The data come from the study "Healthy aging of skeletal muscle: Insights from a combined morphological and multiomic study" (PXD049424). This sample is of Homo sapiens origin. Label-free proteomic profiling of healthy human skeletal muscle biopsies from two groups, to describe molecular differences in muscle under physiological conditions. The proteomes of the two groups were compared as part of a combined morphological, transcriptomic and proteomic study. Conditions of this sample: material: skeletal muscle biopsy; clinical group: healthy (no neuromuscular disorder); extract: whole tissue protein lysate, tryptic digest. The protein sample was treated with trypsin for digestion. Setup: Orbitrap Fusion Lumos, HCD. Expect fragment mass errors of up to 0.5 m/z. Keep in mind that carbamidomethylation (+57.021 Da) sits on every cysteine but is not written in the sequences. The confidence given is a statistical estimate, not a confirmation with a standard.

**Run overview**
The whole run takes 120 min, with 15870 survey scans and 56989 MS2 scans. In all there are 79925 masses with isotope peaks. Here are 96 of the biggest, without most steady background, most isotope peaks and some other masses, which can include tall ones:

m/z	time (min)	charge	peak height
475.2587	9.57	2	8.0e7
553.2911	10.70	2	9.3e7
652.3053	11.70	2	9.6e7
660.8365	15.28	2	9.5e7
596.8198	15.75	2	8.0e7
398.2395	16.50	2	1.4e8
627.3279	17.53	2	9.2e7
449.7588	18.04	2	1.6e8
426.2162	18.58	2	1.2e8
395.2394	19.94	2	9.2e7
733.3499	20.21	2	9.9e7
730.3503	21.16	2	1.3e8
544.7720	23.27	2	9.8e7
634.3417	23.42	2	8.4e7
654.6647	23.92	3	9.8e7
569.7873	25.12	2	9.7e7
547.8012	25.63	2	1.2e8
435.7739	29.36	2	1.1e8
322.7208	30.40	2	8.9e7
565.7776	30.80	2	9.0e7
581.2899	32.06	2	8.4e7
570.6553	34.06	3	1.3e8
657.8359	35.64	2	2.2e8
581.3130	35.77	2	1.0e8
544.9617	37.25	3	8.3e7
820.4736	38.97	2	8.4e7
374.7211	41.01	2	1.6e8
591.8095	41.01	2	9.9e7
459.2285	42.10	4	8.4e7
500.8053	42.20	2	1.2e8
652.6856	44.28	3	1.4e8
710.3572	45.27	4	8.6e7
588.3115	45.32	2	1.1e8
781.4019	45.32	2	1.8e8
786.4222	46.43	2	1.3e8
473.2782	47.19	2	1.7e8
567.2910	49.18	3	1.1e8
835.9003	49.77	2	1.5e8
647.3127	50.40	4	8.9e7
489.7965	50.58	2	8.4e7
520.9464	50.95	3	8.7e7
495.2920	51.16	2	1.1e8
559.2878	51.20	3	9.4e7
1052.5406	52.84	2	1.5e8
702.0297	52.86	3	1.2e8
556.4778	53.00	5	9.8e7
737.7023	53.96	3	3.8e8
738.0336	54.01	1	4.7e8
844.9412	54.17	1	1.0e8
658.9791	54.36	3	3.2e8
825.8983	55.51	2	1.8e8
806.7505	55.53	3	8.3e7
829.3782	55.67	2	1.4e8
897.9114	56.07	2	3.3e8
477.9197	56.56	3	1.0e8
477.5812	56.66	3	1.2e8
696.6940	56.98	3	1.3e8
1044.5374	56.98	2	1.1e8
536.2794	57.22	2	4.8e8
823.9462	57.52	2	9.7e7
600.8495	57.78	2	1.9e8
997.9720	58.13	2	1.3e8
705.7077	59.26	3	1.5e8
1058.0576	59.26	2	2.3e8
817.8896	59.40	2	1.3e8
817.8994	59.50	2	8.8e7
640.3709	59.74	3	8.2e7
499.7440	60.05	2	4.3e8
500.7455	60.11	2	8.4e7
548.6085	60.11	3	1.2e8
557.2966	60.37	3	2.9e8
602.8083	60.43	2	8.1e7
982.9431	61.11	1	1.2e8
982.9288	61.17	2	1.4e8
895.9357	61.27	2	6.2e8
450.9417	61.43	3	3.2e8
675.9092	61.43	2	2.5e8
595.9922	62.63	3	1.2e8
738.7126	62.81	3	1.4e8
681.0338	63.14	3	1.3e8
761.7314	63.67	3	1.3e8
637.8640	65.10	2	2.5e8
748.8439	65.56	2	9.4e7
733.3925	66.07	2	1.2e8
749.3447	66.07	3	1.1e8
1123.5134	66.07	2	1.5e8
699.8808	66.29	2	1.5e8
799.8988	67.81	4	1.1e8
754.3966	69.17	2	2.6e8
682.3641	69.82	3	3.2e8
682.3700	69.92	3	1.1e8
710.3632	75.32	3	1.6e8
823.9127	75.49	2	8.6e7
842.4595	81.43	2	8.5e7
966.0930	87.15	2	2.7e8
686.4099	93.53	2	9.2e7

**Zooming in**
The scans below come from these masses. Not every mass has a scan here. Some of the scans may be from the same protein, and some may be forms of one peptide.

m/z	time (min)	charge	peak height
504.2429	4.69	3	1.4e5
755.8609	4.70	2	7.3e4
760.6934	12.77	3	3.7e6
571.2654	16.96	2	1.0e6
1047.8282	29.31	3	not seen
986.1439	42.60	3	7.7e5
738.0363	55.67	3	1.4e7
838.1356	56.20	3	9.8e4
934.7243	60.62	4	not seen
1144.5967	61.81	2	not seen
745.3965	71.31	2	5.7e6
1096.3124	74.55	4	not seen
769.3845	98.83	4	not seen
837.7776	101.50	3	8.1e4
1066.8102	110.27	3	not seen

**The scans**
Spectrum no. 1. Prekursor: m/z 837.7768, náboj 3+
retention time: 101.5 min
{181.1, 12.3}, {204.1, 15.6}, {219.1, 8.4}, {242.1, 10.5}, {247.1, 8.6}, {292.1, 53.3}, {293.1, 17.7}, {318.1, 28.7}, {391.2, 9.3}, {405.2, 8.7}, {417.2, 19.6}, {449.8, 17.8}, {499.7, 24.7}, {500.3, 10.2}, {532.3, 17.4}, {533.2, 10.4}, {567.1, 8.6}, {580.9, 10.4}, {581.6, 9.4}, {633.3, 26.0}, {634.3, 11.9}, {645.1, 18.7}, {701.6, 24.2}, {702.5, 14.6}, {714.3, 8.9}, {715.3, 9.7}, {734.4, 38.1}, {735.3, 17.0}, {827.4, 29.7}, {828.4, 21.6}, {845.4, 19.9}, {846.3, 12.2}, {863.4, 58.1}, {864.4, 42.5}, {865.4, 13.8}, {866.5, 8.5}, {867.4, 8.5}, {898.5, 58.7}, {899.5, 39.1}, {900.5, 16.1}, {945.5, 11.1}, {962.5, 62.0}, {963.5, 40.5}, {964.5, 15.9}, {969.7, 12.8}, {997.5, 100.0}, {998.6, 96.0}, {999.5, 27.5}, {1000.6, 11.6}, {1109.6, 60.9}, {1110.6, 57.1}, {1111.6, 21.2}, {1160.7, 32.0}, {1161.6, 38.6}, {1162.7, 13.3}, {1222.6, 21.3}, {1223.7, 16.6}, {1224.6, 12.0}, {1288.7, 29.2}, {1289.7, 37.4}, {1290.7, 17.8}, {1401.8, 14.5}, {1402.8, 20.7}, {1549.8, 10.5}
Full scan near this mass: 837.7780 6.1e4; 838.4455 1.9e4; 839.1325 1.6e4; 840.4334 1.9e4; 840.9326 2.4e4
Candidate: TLDREVIAVYQLFVETTDVNGK picked at isotope +1
Posterior probability: 85%
Source protein: Cadherin-13 (CDH13, P55290)
Fragment matches:
204.1 → y2
318.1 → y3
417.2 → y4
449.8 → b8^2+
532.3 → y5
580.9 → b10^2+
633.3 → y6
634.3 → y6 isotope
645.1 → b11^2+
701.6 → b12^2+
714.3 → b6
734.4 → y7
735.3 → y7 isotope
827.4 → b7
845.4 → y8-18
846.3 → y8-18 isotope
863.4 → y8
898.5 → b8
899.5 → b8 isotope
945.5 → y9-17
962.5 → y9
963.5 → y9 isotope
997.5 → b9
1109.6 → y10
1160.7 → b10
1222.6 → y11
1223.7 → y11 isotope
1288.7 → b11
1401.8 → b12

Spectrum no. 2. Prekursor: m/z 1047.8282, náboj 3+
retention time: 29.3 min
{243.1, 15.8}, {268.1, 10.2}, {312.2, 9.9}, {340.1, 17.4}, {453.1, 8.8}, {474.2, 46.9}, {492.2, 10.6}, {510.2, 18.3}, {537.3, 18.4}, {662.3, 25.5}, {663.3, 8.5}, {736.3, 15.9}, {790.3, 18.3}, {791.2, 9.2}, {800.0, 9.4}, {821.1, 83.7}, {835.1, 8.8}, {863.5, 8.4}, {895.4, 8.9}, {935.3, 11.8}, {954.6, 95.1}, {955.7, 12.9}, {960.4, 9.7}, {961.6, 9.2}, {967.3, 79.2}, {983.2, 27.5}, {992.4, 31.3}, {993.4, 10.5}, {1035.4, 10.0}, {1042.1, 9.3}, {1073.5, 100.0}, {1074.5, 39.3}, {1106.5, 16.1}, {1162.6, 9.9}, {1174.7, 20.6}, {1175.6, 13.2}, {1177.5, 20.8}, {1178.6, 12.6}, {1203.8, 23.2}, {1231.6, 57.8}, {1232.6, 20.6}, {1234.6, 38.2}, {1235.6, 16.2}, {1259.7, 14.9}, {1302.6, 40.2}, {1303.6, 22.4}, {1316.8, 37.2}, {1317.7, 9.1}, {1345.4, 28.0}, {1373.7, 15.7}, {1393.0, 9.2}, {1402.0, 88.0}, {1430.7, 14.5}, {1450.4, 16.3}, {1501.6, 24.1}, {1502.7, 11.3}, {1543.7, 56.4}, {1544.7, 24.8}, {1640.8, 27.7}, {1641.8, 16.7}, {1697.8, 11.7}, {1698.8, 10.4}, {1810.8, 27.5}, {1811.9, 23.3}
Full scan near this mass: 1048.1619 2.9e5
Candidate: GGAGPP(ox)GPEGGKGAAGPP(ox)GPP(ox)GAAGTP(ox)GLQGMP(ox)GER
Posterior probability: 75%
Source protein: Collagen alpha-1(III) chain (COL3A1, P02461), if the peptide is right
Fragment matches:
243.1 → b4
312.2 → a5
340.1 → b5
453.1 → b6
474.2 → y4
492.2 → b7-18
510.2 → b7
537.3 → y10^2+
662.3 → y6
663.3 → y6 isotope
736.3 → b9
790.3 → y7
791.2 → y7 isotope
800.0 → b20^2+
821.1 → y17^2+
954.6 → y20^2+
960.4 → y9
967.3 → y32^3+
983.2 → y21^2+
1035.4 → b13 or b26^2+
1042.1 → precursor-18^3+
1073.5 → y10
1074.5 → y10 isotope
1106.5 → b14
1174.7 → y11
1175.6 → y11 isotope
1177.5 → b15
1178.6 → b15 isotope
1203.8 → y27^2+
1231.6 → y12
1232.6 → y12 isotope
1234.6 → b16
1235.6 → b16 isotope
1302.6 → y13
1303.6 → y13 isotope
1316.8 → y29^2+
1345.4 → y30^2+
1373.7 → y14
1402.0 → y31^2+
1430.7 → y15
1450.4 → y32^2+
1501.6 → b19
1502.7 → b19 isotope
1543.7 → y16
1544.7 → y16 isotope
1640.8 → y17
1641.8 → y17 isotope
1697.8 → y18
1698.8 → y18 isotope
1810.8 → y19
1811.9 → y19 isotope

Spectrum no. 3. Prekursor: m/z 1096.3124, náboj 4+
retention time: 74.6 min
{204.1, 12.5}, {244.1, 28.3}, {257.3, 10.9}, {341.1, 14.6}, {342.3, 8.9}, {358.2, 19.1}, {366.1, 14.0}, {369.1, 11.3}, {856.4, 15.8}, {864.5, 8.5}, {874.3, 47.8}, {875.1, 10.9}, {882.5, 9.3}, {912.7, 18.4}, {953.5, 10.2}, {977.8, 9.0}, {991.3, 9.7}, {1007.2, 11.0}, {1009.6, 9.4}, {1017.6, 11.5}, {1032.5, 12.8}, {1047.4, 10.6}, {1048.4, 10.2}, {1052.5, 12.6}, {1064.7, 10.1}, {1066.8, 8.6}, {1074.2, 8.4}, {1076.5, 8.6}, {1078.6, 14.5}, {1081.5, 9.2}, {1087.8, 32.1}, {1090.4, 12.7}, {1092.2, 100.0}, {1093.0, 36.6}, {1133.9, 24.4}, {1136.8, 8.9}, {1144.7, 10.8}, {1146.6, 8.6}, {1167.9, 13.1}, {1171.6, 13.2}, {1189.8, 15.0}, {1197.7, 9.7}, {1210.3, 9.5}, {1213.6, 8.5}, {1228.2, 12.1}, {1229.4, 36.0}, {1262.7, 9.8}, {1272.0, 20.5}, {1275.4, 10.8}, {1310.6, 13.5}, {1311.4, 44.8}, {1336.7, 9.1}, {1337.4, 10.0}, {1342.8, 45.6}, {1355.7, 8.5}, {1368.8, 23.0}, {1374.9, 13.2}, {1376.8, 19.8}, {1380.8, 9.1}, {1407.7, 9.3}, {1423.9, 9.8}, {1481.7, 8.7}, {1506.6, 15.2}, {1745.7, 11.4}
Candidate: QQTPDKPSPNMFYIDPEKGDIVTVVSPALLDRETLENPK
Posterior probability: 90%
Source protein: Cadherin-13 (CDH13, P55290)
Fragment matches:
244.1 → y2
257.3 → b2
341.1 → b3-17 or y3-17
358.2 → y3 or b3
864.5 → b8-18
874.3 → y24^3+
882.5 → b8
912.7 → y25^3+
991.3 → y18^2+
1076.5 → b10-17
1078.6 → b19-18^2+
1087.8 → b19^2+
1092.2 → precursor-18^4+
1133.9 → y21^2+
1167.9 → y31^3+
1197.7 → y22^2+ or y10-17
1228.2 → b33^3+
1229.4 → y33^3+
1262.7 → y23^2+
1272.0 → y34^3+
1380.8 → y12-18 or b37^3+
1506.6 → y27^2+
1745.7 → b15-17

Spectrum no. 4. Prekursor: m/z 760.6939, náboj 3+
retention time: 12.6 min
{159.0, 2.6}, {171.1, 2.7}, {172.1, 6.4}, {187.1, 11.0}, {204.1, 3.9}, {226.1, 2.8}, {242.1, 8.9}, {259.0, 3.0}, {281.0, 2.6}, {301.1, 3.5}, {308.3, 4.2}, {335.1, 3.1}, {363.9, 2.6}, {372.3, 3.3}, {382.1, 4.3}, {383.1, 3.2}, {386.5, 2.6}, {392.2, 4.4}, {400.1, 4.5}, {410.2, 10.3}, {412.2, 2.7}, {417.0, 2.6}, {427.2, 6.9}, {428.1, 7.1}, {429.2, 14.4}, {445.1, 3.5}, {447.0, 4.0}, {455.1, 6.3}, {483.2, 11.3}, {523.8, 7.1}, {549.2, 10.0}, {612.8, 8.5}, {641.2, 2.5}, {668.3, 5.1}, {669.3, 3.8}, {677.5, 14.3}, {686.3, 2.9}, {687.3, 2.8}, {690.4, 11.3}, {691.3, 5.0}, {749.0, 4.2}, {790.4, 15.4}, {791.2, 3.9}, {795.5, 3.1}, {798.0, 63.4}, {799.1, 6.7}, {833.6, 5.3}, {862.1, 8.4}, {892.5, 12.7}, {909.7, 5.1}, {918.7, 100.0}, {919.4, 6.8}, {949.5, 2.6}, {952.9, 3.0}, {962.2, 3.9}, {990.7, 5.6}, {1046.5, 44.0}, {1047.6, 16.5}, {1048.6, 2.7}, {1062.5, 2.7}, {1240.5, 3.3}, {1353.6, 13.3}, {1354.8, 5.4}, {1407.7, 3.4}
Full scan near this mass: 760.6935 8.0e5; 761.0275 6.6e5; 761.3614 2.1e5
Candidate: GENGSP(ox)GAP(ox)GAP(ox)GHPGPP(ox)GPVGPAGK
Posterior probability: 55%
Also possible: GENGSP(ox)GAP(ox)GAP(ox)GHPGPPGP(ox)VGPAGK (20%)
Source protein: Collagen alpha-1(III) chain (COL3A1, P02461), if the peptide is right
Fragment matches (best match):
159.0 → a2
187.1 → b2
204.1 → y2
301.1 → b3
372.3 → y4
412.2 → y5-17
427.2 → b5-18
428.1 → b5-17
429.2 → y5
445.1 → b5
523.8 → y12^2+
549.2 → b13^2+
677.5 → y15^2+
686.3 → b8
795.5 → y9
798.0 → y18^2+
833.6 → y19^2+
862.1 → y20^2+
892.5 → y10
918.7 → y21^2+
949.5 → y11
962.2 → y22^2+
1046.5 → y12
1240.5 → y14
1353.6 → y15
1354.8 → y15 isotope
1407.7 → y16-17

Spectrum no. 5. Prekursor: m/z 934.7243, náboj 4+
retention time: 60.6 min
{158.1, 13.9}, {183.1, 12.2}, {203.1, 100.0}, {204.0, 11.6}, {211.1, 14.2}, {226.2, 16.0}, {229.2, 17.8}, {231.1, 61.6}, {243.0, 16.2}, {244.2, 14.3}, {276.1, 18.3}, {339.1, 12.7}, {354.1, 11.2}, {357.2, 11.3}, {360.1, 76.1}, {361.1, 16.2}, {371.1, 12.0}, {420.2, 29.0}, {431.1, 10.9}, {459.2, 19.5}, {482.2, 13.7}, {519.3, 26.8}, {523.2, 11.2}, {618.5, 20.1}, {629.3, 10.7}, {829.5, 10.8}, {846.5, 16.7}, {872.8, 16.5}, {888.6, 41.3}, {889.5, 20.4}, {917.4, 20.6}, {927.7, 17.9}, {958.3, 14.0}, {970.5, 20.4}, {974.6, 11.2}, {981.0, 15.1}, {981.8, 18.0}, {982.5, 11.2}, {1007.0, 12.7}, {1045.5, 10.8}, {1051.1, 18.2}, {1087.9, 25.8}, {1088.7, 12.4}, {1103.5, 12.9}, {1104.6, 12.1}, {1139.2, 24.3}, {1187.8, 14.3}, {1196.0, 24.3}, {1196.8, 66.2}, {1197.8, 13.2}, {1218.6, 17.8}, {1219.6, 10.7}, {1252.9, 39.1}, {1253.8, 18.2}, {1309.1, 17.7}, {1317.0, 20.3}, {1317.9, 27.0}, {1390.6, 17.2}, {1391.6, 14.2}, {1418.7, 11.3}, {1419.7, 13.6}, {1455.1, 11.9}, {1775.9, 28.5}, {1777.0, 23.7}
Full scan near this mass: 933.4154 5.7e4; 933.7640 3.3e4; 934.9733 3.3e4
Candidate: MVEVQNQQFQINSNDGKPLFTVDEKEVVVGTDK
Posterior probability: 99%
Source protein: Gamma-sarcoglycan (SGCG, Q13326)
Fragment matches:
203.1 → a2
231.1 → b2
360.1 → b3
361.1 → b3 isotope
420.2 → y4
459.2 → b4
519.3 → y5
618.5 → y6
829.5 → b7 or y8-17
846.5 → y8
888.6 → y16^2+
917.4 → b16^2+
974.6 → y9
981.0 → b17^2+ or y18^2+
1103.5 → y10
1139.2 → y21^2+
1196.0 → y22^2+
1218.6 → y11
1219.6 → y11 isotope
1252.9 → y23^2+
1317.0 → y24^2+ or b23^2+
1317.9 → y12
1390.6 → y25^2+
1418.7 → y13
1775.9 → b15 or y16

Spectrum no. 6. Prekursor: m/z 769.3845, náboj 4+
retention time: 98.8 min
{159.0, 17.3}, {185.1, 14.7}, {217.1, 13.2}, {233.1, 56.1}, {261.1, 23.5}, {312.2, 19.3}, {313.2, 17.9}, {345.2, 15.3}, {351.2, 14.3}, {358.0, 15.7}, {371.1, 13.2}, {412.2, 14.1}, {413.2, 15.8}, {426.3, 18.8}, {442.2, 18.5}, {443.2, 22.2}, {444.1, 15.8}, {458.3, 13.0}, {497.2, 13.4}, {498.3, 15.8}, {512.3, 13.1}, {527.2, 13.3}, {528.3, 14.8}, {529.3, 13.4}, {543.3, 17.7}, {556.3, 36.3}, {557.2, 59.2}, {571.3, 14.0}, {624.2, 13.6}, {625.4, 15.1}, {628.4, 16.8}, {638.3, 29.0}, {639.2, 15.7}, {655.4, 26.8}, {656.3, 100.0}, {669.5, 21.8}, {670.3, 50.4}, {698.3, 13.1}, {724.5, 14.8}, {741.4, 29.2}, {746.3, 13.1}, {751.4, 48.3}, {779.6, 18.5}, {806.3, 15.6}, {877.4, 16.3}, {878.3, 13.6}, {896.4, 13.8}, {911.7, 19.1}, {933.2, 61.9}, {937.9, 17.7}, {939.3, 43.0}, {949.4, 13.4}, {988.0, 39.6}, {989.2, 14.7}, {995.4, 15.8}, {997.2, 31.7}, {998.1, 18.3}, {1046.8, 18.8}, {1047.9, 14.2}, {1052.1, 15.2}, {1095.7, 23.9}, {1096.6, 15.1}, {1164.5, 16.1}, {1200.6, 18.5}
Candidate: LFQDMLHSIDWMDEIKAHLLSAEFGK
Posterior probability: 99%
Source protein: Spectrin beta chain, erythrocytic (SPTB, P11277)
Fragment matches:
159.0 → imm. W
233.1 → a2
261.1 → b2
351.2 → y3
443.2 → b7^2+
543.3 → b9^2+
638.3 → y6
639.2 → y6 isotope
751.4 → y7
779.6 → y14^2+
896.4 → y23^3+
937.9 → b15^2+ or y16^2+
988.0 → y25^3+
995.4 → y17^2+
1052.1 → y18^2+
1095.7 → y19^2+
1200.6 → y11

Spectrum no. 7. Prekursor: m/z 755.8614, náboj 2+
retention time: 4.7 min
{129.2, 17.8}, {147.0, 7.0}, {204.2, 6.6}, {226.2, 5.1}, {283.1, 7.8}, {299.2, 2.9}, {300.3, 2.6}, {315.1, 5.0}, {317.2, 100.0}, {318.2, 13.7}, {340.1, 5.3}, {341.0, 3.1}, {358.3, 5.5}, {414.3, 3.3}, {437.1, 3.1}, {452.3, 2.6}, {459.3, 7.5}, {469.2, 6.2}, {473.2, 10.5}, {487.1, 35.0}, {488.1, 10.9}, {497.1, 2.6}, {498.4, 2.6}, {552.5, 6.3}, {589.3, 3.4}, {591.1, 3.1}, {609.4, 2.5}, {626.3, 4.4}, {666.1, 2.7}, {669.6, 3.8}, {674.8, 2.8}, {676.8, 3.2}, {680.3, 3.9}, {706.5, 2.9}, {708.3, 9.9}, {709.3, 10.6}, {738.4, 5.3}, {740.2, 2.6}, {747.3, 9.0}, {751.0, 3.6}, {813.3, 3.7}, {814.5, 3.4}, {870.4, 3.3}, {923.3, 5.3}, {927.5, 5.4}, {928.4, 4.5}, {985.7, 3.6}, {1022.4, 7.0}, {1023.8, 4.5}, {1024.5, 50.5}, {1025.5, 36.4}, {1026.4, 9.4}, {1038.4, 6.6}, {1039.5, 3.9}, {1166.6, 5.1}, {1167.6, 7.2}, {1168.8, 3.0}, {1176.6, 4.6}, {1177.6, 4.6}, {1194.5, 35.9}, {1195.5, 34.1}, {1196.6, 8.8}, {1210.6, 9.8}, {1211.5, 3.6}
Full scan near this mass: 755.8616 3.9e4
Candidate: GDKGEPGGPGADGVP(ox)GK
Posterior probability: 90%
Source protein: Collagen alpha-1(III) chain (COL3A1, P02461)
Fragment matches:
129.2 → y1-18
147.0 → y1
204.2 → y2
283.1 → b3-18
299.2 → y3-18
317.2 → y3
340.1 → b4-18
358.3 → b4
459.3 → a5
469.2 → b5-18
473.2 → y5
487.1 → b5
488.1 → b5 isotope
680.3 → b8-18
813.3 → y9
870.4 → y10
923.3 → b11
927.5 → y11
1024.5 → y12
1025.5 → y12 isotope
1038.4 → b12
1039.5 → b12 isotope
1176.6 → b14-18
1194.5 → b14
1195.5 → b14 isotope
1210.6 → y14
1211.5 → y14 isotope

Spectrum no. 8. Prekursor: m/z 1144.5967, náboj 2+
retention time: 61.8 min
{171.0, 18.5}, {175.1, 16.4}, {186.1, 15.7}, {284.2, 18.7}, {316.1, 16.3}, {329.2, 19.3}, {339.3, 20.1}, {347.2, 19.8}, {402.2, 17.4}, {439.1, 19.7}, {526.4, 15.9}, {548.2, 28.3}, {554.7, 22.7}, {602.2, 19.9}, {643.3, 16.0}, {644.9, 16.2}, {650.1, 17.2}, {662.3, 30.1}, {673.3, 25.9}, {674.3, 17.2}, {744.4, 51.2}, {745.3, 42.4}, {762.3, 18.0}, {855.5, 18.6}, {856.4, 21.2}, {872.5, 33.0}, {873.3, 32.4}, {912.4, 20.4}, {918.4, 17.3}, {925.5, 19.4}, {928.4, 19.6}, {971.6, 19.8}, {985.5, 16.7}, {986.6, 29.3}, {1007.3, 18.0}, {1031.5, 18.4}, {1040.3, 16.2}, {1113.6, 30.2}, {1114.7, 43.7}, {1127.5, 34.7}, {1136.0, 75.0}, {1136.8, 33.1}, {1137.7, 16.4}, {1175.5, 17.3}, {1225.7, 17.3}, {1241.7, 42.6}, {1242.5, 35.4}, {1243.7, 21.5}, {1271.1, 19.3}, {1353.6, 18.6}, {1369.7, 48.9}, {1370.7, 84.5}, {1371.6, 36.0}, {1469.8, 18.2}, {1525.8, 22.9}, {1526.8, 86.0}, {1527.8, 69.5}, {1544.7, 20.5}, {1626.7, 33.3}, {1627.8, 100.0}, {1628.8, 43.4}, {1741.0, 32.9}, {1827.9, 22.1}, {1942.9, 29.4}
Candidate: KFANSLTGVQQ(deam)QLQAFSTYR
Posterior probability: 50%
Also possible: KFANSLTGVQQQLQ(deam)AFSTYR (15%); KFANSLTGVQQQ(deam)LQAFSTYR (10%); KFANSLTGVQ(deam)QQLQAFSTYR (10%)
Source protein: Spectrin beta chain, erythrocytic (SPTB, P11277)
Fragment matches (best match):
175.1 → y1
329.2 → b3-18
347.2 → b3
439.1 → y3
526.4 → y4
548.2 → b5
643.3 → b6-18
673.3 → y5
744.4 → y6 or b7-18
762.3 → b7
855.5 → y7-17
872.5 → y7
918.4 → b9
925.5 → b17^2+
971.6 → y17^2+
985.5 → y8
1007.3 → y18^2+
1113.6 → y9
1136.0 → precursor-18^2+
1175.5 → b11
1225.7 → y10-17
1353.6 → y11-17
1370.7 → y11
1371.6 → y11 isotope
1469.8 → y12
1526.8 → y13
1527.8 → y13 isotope
1544.7 → b14
1627.8 → y14
1628.8 → y14 isotope
1741.0 → y15
1827.9 → y16

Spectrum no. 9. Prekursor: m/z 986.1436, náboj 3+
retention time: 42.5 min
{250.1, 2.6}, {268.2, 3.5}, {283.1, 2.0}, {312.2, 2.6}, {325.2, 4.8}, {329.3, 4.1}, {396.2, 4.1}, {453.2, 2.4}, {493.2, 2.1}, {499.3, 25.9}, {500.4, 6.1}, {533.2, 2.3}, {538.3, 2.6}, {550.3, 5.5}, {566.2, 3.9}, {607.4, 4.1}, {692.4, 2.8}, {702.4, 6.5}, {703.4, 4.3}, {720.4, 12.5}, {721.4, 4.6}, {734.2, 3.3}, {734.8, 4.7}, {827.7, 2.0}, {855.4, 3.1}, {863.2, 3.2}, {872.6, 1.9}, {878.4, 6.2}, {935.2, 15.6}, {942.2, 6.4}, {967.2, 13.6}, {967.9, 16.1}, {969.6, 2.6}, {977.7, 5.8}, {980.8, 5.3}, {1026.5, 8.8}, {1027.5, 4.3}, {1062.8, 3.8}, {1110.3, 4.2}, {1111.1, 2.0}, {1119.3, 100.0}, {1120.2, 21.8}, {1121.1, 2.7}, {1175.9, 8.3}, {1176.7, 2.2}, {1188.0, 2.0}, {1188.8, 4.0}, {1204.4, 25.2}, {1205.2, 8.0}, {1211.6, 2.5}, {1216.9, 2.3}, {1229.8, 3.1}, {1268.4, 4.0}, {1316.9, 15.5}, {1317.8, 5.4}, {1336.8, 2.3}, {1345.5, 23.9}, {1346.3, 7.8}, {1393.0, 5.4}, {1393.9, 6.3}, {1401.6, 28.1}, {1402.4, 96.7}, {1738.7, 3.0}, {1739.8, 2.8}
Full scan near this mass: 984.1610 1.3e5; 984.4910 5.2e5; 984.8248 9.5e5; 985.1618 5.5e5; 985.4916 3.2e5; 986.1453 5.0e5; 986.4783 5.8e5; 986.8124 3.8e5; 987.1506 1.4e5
Candidate: GPP(ox)GPQGLP(ox)GLAGTAGEP(ox)GRDGNPGSDGLPGR
Posterior probability: 70%
Source protein: Collagen alpha-1(III) chain (COL3A1, P02461), if the peptide is right
Fragment matches:
268.2 → b3
312.2 → y3-17
325.2 → b4
329.3 → y3
499.3 → y5
500.4 → y5 isotope
550.3 → b6
607.4 → b7
692.4 → a8
702.4 → b8-18
720.4 → b8
721.4 → b8 isotope
855.4 → y9
863.2 → y18^2+
935.2 → y30^3+
942.2 → y20^2+
967.2 → y31^3+
969.6 → y10
977.7 → y21^2+
1026.5 → y11
1027.5 → y11 isotope
1062.8 → y23^2+
1119.3 → y24^2+
1175.9 → y25^2+
1204.4 → y26^2+
1229.8 → b27^2+
1268.4 → y27^2+
1316.9 → y28^2+
1345.5 → y29^2+
1401.6 → y30^2+

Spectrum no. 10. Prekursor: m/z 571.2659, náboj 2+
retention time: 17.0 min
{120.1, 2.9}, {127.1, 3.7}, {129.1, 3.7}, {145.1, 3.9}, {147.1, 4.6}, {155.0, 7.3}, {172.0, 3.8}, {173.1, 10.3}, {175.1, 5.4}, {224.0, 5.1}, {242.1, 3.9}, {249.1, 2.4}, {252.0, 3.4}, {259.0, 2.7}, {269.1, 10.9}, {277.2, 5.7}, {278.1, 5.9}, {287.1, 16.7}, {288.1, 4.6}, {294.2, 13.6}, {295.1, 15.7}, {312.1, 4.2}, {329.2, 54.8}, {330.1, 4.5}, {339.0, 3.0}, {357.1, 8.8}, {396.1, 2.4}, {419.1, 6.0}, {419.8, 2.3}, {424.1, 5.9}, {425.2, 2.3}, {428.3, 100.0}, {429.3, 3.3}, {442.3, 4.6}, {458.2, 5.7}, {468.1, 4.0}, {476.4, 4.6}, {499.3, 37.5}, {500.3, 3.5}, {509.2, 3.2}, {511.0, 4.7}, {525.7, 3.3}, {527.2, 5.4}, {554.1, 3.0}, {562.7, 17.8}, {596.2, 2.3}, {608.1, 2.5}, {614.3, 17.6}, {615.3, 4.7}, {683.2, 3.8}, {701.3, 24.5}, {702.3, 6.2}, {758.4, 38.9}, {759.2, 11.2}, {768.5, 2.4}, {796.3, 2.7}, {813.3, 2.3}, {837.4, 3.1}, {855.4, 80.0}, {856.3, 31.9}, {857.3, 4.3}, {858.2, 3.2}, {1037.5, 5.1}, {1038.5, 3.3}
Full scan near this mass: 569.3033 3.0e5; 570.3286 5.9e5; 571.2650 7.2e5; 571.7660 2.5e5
Candidate: DGNPGSDGLPGR
Posterior probability: 99%
Source protein: Collagen alpha-1(III) chain (COL3A1, P02461)
Fragment matches:
145.1 → a2
155.0 → b2-18
173.1 → b2
175.1 → y1
259.0 → a3
269.1 → b3-18
287.1 → b3
312.1 → y3-17
329.2 → y3
424.1 → b5-17
428.3 → y9^2+
442.3 → y4
499.3 → y5
500.3 → y5 isotope
614.3 → y6
683.2 → b8-17
701.3 → y7
702.3 → y7 isotope
758.4 → y8
759.2 → y8 isotope
796.3 → b9-17
813.3 → b9
837.4 → y9-18
855.4 → y9
856.3 → y9 isotope

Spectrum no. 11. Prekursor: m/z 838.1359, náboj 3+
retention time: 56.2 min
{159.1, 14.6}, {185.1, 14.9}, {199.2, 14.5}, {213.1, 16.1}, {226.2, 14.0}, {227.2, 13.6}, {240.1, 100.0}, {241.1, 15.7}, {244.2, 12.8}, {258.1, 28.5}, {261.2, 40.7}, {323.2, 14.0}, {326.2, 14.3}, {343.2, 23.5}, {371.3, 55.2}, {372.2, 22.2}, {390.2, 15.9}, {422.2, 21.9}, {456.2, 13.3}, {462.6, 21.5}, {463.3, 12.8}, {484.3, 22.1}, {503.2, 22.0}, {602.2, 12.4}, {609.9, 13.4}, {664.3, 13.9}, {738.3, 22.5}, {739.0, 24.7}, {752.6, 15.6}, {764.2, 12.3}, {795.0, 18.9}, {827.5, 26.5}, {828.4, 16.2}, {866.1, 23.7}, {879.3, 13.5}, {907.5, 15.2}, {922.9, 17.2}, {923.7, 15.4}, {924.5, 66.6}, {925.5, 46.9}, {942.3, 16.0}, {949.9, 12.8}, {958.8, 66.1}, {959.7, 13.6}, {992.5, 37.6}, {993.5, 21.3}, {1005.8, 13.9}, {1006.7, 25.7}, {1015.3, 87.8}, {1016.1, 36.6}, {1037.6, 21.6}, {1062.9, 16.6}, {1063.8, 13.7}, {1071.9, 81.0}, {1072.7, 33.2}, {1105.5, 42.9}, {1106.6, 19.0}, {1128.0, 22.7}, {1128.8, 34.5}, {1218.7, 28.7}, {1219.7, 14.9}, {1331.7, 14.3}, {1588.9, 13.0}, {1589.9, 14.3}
Candidate: GTVIIIANHGDRIDIPPGAVLENK
Posterior probability: 99%
Source protein: UTP--glucose-1-phosphate uridylyltransferase (UGP2, Q16851)
Fragment matches:
159.1 → b2
240.1 → b3-18
244.2 → y2-17
258.1 → b3
261.2 → y2
343.2 → a4
371.3 → b4
390.2 → y3
484.3 → b5
503.2 → y4
602.2 → y5
738.3 → b14^2+
752.6 → y21^3+
795.0 → b15^2+
827.5 → y8
828.4 → y8 isotope
866.1 → y16^2+
907.5 → y9-17
922.9 → y17^2+
924.5 → y9
925.5 → y9 isotope
958.8 → y18^2+
1005.8 → b20^2+
1015.3 → y19^2+
1037.6 → y10
1071.9 → y20^2+
1128.0 → y21^2+
1588.9 → b15
1589.9 → b15 isotope

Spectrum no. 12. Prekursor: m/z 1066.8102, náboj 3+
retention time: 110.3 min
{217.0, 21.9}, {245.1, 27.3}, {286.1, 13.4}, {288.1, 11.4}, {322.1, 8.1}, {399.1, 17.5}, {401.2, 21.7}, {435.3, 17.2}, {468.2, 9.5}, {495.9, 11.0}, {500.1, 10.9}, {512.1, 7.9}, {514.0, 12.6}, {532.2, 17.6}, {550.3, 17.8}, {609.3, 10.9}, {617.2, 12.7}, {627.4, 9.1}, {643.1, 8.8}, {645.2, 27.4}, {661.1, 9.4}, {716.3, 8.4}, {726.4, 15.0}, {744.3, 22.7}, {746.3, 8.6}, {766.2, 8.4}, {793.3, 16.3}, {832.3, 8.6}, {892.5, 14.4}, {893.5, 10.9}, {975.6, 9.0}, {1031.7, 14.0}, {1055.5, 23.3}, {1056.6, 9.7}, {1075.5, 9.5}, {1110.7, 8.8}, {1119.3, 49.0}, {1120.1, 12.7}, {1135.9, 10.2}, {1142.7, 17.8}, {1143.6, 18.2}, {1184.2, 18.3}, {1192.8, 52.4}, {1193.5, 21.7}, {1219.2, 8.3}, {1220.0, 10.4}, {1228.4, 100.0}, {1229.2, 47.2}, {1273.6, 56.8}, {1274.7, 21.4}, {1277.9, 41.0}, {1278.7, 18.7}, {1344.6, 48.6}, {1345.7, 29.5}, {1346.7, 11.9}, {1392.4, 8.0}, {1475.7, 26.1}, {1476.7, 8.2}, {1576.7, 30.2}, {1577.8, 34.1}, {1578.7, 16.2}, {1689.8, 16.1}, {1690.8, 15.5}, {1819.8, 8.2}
Candidate: DEDGDLVAFSSDEELTMAMSYVKDDIFR
Posterior probability: 99%
Source protein: Sequestosome-1 (SQSTM1, Q13501)
Fragment matches:
217.0 → a2
245.1 → b2
322.1 → y2
399.1 → b4-18
435.3 → y3
532.2 → b5
550.3 → y4
617.2 → a6
645.2 → b6
716.3 → a7
726.4 → b7-18
744.3 → b7
746.3 → b14-18^2+ or y19^3+
793.3 → y6
892.5 → y7
1055.5 → y8
1056.6 → y8 isotope
1075.5 → y18^2+
1119.3 → y19^2+
1142.7 → y9
1192.8 → y20^2+
1219.2 → y21-18^2+
1228.4 → y21^2+
1273.6 → y10
1274.7 → y10 isotope
1277.9 → y22^2+
1344.6 → y11
1345.7 → y11 isotope
1475.7 → y12
1476.7 → y12 isotope
1576.7 → y13
1577.8 → y13 isotope
1689.8 → y14
1690.8 → y14 isotope

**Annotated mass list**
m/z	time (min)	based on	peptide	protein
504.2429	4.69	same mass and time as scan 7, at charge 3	GDKGEPGGPGADGVP(ox)GK	COL3A1
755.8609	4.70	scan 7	GDKGEPGGPGADGVP(ox)GK	COL3A1
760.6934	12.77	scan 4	GENGSP(ox)GAP(ox)GAP(ox)GHPGPP(ox)GPVGPAGK (uncertain)	COL3A1, if the peptide is right
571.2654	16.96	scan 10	DGNPGSDGLPGR	COL3A1
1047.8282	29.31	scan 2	GGAGPP(ox)GPEGGKGAAGPP(ox)GPP(ox)GAAGTP(ox)GLQGMP(ox)GER (uncertain)	COL3A1, if the peptide is right
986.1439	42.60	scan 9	GPP(ox)GPQGLP(ox)GLAGTAGEP(ox)GRDGNPGSDGLPGR (uncertain)	COL3A1, if the peptide is right
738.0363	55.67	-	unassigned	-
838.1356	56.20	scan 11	GTVIIIANHGDRIDIPPGAVLENK	UGP2
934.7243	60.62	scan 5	MVEVQNQQFQINSNDGKPLFTVDEKEVVVGTDK	SGCG
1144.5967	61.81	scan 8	KFANSLTGVQQ(deam)QLQAFSTYR (site uncertain)	SPTB
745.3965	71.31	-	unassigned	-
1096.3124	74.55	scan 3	QQTPDKPSPNMFYIDPEKGDIVTVVSPALLDRETLENPK	CDH13
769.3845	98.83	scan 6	LFQDMLHSIDWMDEIKAHLLSAEFGK	SPTB
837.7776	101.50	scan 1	TLDREVIAVYQLFVETTDVNGK picked at isotope +1	CDH13
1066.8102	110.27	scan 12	DEDGDLVAFSSDEELTMAMSYVKDDIFR	SQSTM1

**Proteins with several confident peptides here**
- Scans 1 and 3: 2 peptides of Cadherin-13 (CDH13, P55290). These scans cover residues 202-223 and 288-326 of its 713 residues.
- Scans 6 and 8: 2 peptides of Spectrin beta chain, erythrocytic (SPTB, P11277). These scans cover residues 329-348 and 533-558 of its 2137 residues.
- Scans 7 and 10: 2 peptides of Collagen alpha-1(III) chain (COL3A1, P02461). These scans cover residues 741-757 and 1013-1024 of its 1466 residues. Scans 2, 4 and 9 may belong here too.